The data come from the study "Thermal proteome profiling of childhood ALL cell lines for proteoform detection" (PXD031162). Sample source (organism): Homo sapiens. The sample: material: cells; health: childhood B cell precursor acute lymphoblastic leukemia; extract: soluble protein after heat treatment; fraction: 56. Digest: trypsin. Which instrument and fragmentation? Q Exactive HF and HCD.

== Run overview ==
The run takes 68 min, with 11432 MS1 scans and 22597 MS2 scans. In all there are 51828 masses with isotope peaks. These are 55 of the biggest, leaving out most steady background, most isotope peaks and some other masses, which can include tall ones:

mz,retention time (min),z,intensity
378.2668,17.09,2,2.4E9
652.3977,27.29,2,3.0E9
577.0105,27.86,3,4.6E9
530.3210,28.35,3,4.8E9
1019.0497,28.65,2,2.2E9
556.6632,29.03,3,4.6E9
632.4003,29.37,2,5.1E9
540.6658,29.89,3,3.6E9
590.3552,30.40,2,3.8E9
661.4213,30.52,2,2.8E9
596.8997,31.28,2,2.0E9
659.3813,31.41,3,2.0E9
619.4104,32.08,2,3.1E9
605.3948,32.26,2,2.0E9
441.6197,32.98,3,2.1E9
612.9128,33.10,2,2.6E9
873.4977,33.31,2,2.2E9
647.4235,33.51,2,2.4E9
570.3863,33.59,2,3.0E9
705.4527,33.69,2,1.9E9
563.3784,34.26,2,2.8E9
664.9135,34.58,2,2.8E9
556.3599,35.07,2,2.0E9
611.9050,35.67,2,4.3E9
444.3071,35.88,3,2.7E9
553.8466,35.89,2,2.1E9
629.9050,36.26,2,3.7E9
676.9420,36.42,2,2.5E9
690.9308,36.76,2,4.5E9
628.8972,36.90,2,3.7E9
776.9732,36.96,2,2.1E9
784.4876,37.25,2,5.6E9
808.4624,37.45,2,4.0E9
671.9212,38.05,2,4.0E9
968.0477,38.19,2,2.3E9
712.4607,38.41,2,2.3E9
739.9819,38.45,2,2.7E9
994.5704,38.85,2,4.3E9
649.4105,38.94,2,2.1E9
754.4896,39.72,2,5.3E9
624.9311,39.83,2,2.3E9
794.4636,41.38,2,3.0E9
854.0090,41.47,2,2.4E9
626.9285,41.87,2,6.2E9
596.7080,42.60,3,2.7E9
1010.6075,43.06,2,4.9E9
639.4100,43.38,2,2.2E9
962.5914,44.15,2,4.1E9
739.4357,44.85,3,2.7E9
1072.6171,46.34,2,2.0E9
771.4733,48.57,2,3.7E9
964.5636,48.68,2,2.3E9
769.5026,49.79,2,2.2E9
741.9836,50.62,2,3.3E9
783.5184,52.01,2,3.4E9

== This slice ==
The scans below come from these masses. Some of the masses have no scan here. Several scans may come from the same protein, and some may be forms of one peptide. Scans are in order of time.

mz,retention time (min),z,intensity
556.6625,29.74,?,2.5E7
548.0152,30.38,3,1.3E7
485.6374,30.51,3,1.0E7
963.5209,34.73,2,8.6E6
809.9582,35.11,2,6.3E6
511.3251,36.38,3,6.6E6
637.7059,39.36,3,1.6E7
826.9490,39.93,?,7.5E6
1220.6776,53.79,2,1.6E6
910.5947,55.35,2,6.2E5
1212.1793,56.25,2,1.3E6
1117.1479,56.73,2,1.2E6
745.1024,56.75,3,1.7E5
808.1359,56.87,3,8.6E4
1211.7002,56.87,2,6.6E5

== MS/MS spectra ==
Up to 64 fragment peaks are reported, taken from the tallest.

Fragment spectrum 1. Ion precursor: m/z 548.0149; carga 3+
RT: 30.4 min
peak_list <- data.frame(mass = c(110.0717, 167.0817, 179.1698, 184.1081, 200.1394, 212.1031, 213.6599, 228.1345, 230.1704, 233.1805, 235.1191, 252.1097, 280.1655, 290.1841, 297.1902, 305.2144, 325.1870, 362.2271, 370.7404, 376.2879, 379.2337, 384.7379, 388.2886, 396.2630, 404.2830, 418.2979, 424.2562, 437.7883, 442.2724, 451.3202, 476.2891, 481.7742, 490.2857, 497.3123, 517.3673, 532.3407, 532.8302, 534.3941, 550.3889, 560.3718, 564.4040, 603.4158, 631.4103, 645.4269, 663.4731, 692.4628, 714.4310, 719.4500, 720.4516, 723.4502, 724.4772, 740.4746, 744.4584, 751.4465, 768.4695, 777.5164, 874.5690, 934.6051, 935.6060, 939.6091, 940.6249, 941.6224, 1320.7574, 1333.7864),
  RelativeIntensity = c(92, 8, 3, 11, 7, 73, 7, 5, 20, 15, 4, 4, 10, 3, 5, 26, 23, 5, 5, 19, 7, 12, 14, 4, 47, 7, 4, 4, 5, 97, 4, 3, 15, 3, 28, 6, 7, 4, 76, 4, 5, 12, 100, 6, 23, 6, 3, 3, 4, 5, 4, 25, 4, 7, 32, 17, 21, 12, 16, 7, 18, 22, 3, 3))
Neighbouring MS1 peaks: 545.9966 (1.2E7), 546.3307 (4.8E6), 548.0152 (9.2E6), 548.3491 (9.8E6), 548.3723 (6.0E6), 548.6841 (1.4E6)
Best match: [+304.2071]-VLNHPNIVK[+304.2071], 0.99
Peaks accounted for:
110.0717 H immonium
184.1081 internal PN-28
200.1394 internal LN-28
212.1031 internal PN
228.1345 internal LN
235.1191 internal HP
252.1097 internal NH
305.2144 intact tag
325.1870 internal PNI
376.2879 a1
384.7379 b4(2+)
404.2830 b1
424.2562 b5-18(2+)
437.7883 y5(2+)
451.3202 y1
481.7742 b6-17(2+)
490.2857 b6(2+)
517.3673 b2
550.3889 y2
603.4158 a3
631.4103 b3
663.4731 y3
740.4746 a4
751.4465 b4-17
768.4695 b4
777.5164 y4
874.5690 y5

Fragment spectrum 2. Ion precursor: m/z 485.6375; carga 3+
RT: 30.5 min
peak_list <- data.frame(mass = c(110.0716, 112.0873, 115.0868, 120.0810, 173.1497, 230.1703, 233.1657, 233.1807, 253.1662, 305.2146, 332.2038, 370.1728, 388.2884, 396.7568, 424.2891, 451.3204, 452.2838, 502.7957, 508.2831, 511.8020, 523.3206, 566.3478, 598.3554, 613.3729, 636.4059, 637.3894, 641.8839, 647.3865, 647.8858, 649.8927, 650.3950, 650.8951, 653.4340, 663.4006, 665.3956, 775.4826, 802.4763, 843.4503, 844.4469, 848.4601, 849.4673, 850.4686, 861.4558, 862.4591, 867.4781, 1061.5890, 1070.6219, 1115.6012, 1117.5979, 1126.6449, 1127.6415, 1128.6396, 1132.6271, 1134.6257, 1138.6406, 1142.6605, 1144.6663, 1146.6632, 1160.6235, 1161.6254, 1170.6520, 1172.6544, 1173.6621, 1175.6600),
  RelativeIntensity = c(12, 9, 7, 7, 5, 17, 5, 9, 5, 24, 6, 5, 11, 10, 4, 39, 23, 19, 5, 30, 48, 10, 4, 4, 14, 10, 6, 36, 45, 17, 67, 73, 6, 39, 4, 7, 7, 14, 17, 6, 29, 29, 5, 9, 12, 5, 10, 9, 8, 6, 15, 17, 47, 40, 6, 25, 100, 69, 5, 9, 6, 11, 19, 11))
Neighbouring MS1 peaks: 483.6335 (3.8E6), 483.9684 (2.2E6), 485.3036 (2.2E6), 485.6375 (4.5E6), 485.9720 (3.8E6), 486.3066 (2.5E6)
Best match: [+304.2071]-FAIRPDK[+304.2071], 0.85
Peaks accounted for:
112.0873 R-17 immonium
120.0810 F immonium
305.2146 intact tag
332.2038 y3(2+)
396.7568 b4(2+)
424.2891 a1
451.3204 y1
452.2838 b1
502.7957 b6(2+)
523.3206 b2
566.3478 y2
636.4059 b3
663.4006 y3
775.4826 b4-17
802.4763 y4-17

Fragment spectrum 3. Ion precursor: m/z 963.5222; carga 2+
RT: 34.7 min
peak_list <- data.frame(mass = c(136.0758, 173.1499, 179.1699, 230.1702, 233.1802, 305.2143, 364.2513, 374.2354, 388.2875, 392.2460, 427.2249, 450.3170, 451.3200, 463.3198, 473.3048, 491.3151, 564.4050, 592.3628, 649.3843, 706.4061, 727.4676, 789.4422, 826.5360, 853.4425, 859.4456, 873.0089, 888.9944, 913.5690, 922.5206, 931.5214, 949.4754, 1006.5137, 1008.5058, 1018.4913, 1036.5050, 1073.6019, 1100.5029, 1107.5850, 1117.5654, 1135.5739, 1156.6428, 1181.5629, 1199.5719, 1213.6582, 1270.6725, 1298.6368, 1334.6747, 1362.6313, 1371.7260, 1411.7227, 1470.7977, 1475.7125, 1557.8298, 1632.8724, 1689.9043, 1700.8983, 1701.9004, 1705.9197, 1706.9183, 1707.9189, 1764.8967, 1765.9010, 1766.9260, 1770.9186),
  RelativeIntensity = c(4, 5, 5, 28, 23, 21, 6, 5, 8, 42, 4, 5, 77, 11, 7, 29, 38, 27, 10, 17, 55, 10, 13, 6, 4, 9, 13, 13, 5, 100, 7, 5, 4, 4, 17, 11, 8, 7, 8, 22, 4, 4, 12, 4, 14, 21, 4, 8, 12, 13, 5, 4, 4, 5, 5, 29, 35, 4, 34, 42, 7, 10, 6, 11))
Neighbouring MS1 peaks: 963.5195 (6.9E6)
Best match: [+304.2071]-SVTGGM[+15.9949]C[+57.0215]SVYLK[+304.2071], 0.99
Peaks accounted for:
136.0758 Y immonium
305.2143 intact tag
364.2513 a1
392.2460 b1
451.3200 y1
463.3198 a2
473.3048 b2-18
491.3151 b2
564.4050 y2
592.3628 b3
649.3843 b4
706.4061 b5
727.4676 y3
789.4422 b6-64
826.5360 y4
853.4425 b6
913.5690 y5
931.5214 precursor-64(2+)
949.4754 b7-64
1036.5050 b8-64
1073.6019 y6
1100.5029 b8
1135.5739 b9-64
1156.6428 y7-64
1181.5629 b9-18
1199.5719 b9
1213.6582 y8-64
1270.6725 y9-64
1298.6368 b10-64
1334.6747 y9
1362.6313 b10
1371.7260 y10-64
1411.7227 b11-64
1470.7977 y11-64
1475.7125 b11

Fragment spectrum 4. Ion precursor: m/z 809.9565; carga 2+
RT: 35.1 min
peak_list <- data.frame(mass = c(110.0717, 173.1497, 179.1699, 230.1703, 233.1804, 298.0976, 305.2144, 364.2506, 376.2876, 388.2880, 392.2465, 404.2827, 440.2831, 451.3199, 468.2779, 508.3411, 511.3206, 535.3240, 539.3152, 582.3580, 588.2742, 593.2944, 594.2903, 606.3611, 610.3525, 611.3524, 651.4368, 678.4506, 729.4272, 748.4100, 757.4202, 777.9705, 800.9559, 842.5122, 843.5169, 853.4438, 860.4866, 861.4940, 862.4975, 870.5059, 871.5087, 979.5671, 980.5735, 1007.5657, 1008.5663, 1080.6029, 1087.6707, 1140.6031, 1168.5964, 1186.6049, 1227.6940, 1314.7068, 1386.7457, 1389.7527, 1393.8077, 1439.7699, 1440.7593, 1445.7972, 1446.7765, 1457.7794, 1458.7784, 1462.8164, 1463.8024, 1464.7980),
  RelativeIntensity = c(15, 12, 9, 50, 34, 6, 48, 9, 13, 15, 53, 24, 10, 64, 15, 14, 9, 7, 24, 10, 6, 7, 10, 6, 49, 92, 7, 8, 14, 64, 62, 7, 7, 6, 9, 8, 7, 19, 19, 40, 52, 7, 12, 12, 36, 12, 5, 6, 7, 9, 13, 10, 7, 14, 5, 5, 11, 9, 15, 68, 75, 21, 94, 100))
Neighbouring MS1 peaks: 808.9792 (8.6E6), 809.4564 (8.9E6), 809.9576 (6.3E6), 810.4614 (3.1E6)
Best match: [+304.2071]-SFAFLHC[+57.0215]K[+304.2071] as its M+1 isotope, 0.99
Peaks accounted for:
110.0717 H immonium
305.2144 intact tag
364.2506 a1
392.2465 b1
451.3199 y1
511.3206 a2
539.3152 b2
582.3580 a3
610.3525 b3
611.3524 y2
729.4272 a4
748.4100 y3
757.4202 b4
842.5122 a5
843.5169 a5 M+1
861.4940 y4
862.4975 y4 M+1
870.5059 b5
871.5087 b5 M+1
979.5671 a6
980.5735 a6 M+1
1007.5657 b6
1008.5663 y5

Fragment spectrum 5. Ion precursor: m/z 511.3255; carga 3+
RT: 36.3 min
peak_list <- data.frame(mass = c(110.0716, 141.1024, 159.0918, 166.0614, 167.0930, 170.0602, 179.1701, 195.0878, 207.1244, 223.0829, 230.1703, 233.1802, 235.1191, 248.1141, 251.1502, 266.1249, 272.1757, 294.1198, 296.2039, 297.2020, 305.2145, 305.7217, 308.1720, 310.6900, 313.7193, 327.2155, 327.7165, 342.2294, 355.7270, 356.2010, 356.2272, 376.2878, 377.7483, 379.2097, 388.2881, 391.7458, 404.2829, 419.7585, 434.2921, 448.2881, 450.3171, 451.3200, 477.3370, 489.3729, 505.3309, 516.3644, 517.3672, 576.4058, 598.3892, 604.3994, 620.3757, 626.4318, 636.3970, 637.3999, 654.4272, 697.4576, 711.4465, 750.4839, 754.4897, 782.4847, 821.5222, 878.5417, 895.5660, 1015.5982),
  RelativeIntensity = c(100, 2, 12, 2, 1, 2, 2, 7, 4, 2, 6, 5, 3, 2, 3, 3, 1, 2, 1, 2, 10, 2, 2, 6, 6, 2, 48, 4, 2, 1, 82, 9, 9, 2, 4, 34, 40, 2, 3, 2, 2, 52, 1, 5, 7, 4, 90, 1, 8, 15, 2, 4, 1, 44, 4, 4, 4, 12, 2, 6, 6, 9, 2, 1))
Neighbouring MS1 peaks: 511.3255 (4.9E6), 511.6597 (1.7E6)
Best match: [+304.2071]-VLHGALWK[+304.2071], 0.99
Peaks accounted for:
110.0716 H immonium
159.0918 W immonium
167.0930 internal HG-28
195.0878 internal HG
251.1502 internal LH
266.1249 internal HGA
305.2145 intact tag
308.1720 internal LHG
310.6900 y2-17(2+)
327.7165 b3(2+)
356.2272 b4(2+)
376.2878 a1
379.2097 internal LHGA
391.7458 b5(2+)
404.2829 b1
434.2921 y1-17
448.2881 b6(2+)
451.3200 y1
489.3729 a2
517.3672 b2
620.3757 y2-17
626.4318 a3
637.3999 y2
654.4272 b3
711.4465 b4
750.4839 y3
754.4897 a5
782.4847 b5
821.5222 y4
878.5417 y5
895.5660 b6
1015.5982 y6

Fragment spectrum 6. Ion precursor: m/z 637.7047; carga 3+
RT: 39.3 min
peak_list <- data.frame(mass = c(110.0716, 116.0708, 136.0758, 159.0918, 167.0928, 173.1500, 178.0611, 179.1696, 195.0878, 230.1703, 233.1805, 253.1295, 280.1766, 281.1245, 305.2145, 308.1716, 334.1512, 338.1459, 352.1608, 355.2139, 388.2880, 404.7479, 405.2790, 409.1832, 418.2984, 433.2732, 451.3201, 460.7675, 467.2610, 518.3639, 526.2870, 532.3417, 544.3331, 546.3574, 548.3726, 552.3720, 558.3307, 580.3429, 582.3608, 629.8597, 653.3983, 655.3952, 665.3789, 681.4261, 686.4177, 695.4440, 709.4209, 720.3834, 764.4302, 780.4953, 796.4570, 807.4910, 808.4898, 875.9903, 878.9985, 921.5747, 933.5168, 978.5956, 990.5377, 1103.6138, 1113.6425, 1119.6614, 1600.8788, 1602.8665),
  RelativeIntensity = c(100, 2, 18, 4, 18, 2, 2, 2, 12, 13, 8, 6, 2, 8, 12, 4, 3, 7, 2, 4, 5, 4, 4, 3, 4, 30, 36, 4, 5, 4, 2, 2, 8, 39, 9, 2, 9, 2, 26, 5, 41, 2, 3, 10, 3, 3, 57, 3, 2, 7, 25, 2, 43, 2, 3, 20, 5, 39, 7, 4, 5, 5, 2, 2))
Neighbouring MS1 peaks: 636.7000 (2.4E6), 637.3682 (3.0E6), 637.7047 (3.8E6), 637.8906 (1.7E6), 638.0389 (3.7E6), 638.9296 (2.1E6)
Best match: [+304.2071]-QLYVLGHE[+14.0157]AMK[+304.2071], 0.90
Peaks accounted for:
110.0716 H immonium
136.0758 Y immonium
167.0928 internal GH-28
195.0878 internal GH
253.1295 internal HE[+14.0157]-28
281.1245 internal HE[+14.0157]
305.2145 intact tag
308.1716 internal LGH
334.1512 internal HE[+14.0157]A-18
338.1459 internal GHE[+14.0157]
352.1608 internal HE[+14.0157]A
405.2790 a1
409.1832 internal GHE[+14.0157]A
433.2732 b1
451.3201 y1
467.2610 y5(2+)
518.3639 a2
546.3574 b2
558.3307 b7(2+)
582.3608 y2
629.8597 b8(2+)
653.3983 y3
665.3789 b9(2+)
681.4261 a3
709.4209 b3
780.4953 a4
796.4570 y4
808.4898 b4
921.5747 b5
933.5168 y5
978.5956 b6
990.5377 y6
1103.6138 y7

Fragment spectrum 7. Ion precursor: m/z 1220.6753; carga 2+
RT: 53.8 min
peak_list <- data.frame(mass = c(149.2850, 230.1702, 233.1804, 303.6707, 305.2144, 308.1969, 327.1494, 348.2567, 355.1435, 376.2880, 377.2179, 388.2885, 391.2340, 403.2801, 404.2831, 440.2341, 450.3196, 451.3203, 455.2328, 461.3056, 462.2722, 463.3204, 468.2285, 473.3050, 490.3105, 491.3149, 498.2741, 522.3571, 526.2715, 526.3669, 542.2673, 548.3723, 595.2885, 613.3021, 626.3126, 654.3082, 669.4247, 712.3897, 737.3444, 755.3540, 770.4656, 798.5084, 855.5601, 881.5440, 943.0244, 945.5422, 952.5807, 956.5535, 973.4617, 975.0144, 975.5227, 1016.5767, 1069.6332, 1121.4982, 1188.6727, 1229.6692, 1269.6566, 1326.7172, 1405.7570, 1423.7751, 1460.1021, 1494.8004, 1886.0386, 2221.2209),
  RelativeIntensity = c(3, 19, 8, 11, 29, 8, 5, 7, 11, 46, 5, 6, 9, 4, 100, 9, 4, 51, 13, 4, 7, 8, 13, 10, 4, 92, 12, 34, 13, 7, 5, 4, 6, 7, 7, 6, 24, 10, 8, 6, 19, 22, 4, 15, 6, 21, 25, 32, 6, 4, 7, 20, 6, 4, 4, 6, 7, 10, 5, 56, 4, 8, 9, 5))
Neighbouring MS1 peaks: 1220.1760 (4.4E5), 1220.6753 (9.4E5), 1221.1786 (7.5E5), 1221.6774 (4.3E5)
Best match: [+304.2071]-VSPPLM[+15.9949]APPC[+57.0215]IWTFAK[+304.2071] as its M+1 isotope, 0.99
Peaks accounted for:
305.2144 intact tag
308.1969 internal PPL
355.1435 internal PPC[+57.0215]
376.2880 a1
404.2831 b1
451.3203 y1
455.2328 internal PPLM[+15.9949]
463.3204 a2
468.2285 internal PPC[+57.0215]I
473.3050 b2-18
491.3149 b2
522.3571 y2
526.2715 internal PPLM[+15.9949]A
654.3082 internal PPC[+57.0215]IW
669.4247 y3
712.3897 y9(2+)
755.3540 internal PPC[+57.0215]IWT
770.4656 y4
798.5084 b5
881.5440 b6-64
943.0244 y14-64(2+)
945.5422 b6
952.5807 b7-64
956.5535 y5
975.0144 y14(2+)
975.5227 y14(2+) M+1
1016.5767 b7
1069.6332 y6
1229.6692 y7
1326.7172 y8
1405.7570 y9-18
1423.7751 y9
1494.8004 y10

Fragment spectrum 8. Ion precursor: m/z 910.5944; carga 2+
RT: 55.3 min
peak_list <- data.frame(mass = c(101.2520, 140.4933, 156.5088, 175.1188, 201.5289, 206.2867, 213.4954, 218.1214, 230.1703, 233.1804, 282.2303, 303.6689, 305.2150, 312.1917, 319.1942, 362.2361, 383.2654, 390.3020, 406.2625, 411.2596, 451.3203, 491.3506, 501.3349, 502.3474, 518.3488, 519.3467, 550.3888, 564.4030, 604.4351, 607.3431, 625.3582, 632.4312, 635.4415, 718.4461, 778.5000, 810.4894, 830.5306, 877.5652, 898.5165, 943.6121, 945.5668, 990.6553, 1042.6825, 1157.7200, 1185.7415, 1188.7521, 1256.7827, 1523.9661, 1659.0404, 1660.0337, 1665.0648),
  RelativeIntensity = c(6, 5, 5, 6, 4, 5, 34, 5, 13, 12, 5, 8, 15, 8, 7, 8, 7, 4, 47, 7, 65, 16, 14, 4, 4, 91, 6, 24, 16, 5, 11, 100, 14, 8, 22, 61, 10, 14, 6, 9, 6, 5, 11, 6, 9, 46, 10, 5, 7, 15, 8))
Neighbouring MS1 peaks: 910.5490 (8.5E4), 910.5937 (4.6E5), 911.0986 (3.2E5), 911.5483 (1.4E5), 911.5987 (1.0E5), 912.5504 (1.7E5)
Best match: [+304.2071]-TIIPTLVE[+14.0157]AIK[+304.2071], 0.90
Peaks accounted for:
305.2150 intact tag
312.1917 internal IPT
406.2625 b1
411.2596 internal PTLV
451.3203 y1
491.3506 a2
501.3349 b2-18
519.3467 b2
564.4030 y2
604.4351 a3
625.3582 internal PTLVE[+14.0157]A
632.4312 b3
635.4415 y3
778.5000 y4
830.5306 b5
877.5652 y5
943.6121 b6
990.6553 y6
1042.6825 b7
1185.7415 b8
1188.7521 y8
1256.7827 b9

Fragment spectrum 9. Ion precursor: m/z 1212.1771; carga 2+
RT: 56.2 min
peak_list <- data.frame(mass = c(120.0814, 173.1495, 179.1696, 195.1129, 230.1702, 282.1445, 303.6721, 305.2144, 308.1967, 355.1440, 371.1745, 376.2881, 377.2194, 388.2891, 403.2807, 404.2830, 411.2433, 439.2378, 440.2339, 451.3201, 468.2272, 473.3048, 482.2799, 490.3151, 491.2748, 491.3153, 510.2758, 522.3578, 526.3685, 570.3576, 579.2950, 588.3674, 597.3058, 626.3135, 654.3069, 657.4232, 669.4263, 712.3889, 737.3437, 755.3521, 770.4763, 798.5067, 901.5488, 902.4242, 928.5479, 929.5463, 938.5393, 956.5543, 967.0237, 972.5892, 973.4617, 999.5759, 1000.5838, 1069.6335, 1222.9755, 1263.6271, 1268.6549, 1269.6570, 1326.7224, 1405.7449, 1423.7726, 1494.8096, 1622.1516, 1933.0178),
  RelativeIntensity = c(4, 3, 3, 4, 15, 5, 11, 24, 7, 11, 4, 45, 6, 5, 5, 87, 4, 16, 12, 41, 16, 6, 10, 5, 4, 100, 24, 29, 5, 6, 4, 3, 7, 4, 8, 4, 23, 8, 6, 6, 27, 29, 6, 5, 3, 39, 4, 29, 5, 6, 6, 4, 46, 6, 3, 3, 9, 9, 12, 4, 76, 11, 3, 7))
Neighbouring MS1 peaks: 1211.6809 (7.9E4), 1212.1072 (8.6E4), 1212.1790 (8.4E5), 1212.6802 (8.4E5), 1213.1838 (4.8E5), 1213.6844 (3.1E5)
Best match: [+304.2071]-VSPPLMAPPC[+57.0215]IWTFAK[+304.2071], 0.99
Peaks accounted for:
120.0814 F immonium
195.1129 internal PP
282.1445 internal SPP
305.2144 intact tag
308.1967 internal PPL
355.1440 internal PPC[+57.0215]
371.1745 internal PC[+57.0215]I
376.2881 a1
404.2830 b1
439.2378 internal PPLM
451.3201 y1
468.2272 internal PPC[+57.0215]I
473.3048 b2-18
491.3153 b2
510.2758 internal PPLMA
522.3578 y2
570.3576 b3-18
588.3674 b3
654.3069 internal PPC[+57.0215]IW
669.4263 y3
712.3889 y9(2+)
755.3521 internal PPC[+57.0215]IWT
770.4763 y4
798.5067 b5
901.5488 a6
929.5463 b6
938.5393 y5-18
956.5543 y5
967.0237 y14(2+)
972.5892 a7
1000.5838 b7
1069.6335 y6
1326.7224 y8
1423.7726 y9
1494.8096 y10

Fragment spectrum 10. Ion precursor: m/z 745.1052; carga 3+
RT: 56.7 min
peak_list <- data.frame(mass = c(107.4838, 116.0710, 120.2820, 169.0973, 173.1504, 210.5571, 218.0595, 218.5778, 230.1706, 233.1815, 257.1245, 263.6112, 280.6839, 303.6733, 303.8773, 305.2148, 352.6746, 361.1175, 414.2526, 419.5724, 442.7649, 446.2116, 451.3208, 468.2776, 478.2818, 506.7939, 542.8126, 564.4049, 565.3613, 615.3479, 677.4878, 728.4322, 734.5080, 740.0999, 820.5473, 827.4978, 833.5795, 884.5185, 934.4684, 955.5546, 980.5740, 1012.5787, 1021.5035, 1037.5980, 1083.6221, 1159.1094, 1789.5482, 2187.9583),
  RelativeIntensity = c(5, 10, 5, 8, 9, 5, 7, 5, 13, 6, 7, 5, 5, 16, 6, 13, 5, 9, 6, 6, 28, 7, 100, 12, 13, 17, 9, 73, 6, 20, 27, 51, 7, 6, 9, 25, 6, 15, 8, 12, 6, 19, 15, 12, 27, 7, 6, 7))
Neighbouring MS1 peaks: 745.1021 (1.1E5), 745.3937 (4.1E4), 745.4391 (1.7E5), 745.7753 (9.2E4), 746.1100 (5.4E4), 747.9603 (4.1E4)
Best match: [+304.2071]-YFLVGAGAIGC[+57.0215]E[+14.0157]LLK[+304.2071], 0.90
Peaks accounted for:
218.0595 internal GC[+57.0215]
257.1245 internal GAGA
305.2148 intact tag
361.1175 internal GC[+57.0215]E[+14.0157]
451.3208 y1
468.2776 b1
564.4049 y2
615.3479 b2
677.4878 y3
728.4322 b3
820.5473 y4
827.4978 b4
884.5185 b5
955.5546 b6
980.5740 y5
1012.5787 b7
1037.5980 y6
1083.6221 b8

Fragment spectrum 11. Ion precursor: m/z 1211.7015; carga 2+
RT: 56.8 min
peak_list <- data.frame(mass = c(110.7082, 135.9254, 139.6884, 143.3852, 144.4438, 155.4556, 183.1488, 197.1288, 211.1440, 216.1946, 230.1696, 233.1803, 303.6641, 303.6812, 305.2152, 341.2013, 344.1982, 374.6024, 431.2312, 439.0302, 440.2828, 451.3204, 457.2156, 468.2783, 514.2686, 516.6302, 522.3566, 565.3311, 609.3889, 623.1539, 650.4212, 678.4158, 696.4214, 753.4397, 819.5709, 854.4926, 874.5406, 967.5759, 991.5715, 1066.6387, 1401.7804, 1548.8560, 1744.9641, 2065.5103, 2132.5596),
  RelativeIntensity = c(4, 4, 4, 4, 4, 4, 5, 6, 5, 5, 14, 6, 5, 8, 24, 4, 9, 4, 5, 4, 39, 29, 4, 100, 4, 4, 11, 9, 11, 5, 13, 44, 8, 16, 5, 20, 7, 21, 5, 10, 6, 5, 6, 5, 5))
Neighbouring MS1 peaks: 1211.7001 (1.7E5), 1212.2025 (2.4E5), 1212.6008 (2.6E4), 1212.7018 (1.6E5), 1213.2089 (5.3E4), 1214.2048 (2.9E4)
Best match: [+304.2071]-YPLPVFSTFVLTGSSAK[+304.2071], 0.99
Peaks accounted for:
183.1488 internal PL-28
197.1288 internal PV
211.1440 internal PL
305.2152 intact tag
344.1982 internal PVF
431.2312 internal PVFS
440.2828 a1
451.3204 y1
468.2783 b1
522.3566 y2
565.3311 b2
609.3889 y3
650.4212 a3
678.4158 b3
696.4214 y4
753.4397 y5
854.4926 y6
874.5406 b5
967.5759 y7
1066.6387 y8
1401.7804 y11
1548.8560 y12

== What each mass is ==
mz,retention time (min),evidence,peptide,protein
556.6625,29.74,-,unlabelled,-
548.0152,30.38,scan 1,[+304.2071]-VLNHPNIVK[+304.2071],MARK2
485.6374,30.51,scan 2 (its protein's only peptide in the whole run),[+304.2071]-FAIRPDK[+304.2071],CYB5R3 (rests on one peptide)
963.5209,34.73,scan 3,[+304.2071]-SVTGGM[+15.9949]C[+57.0215]SVYLK[+304.2071],SUPT5H
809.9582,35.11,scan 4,[+304.2071]-SFAFLHC[+57.0215]K[+304.2071] as its M+1 isotope,SUPT5H
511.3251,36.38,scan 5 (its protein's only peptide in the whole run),[+304.2071]-VLHGALWK[+304.2071],TRMT2A (rests on one peptide)
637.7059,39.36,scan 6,[+304.2071]-QLYVLGHE[+14.0157]AMK[+304.2071],UBA1
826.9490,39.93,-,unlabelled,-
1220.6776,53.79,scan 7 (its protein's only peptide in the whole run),[+304.2071]-VSPPLM[+15.9949]APPC[+57.0215]IWTFAK[+304.2071] as its M+1 isotope,TMED8 (rests on one peptide)
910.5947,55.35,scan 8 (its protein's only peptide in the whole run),[+304.2071]-TIIPTLVE[+14.0157]AIK[+304.2071],DFFB (rests on one peptide)
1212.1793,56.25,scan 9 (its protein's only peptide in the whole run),[+304.2071]-VSPPLMAPPC[+57.0215]IWTFAK[+304.2071],TMED8 (rests on one peptide)
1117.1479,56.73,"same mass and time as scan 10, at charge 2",[+304.2071]-YFLVGAGAIGC[+57.0215]E[+14.0157]LLK[+304.2071],UBA1
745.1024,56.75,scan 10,[+304.2071]-YFLVGAGAIGC[+57.0215]E[+14.0157]LLK[+304.2071],UBA1
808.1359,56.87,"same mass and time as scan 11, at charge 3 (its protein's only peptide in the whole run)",[+304.2071]-YPLPVFSTFVLTGSSAK[+304.2071],DENND4C (rests on one peptide)
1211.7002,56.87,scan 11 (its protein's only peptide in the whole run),[+304.2071]-YPLPVFSTFVLTGSSAK[+304.2071],DENND4C (rests on one peptide)

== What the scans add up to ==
- Scans 3 and 4: 2 peptides of Transcription elongation factor SPT5 (SUPT5H, O00267). These scans cover residues 620-627 and 1006-1017 of its 1087 residues.
- Scans 6 and 10: 2 peptides of Ubiquitin-like modifier-activating enzyme 1 (UBA1, P22314). These scans cover residues 58-68 and 471-485 of its 1058 residues.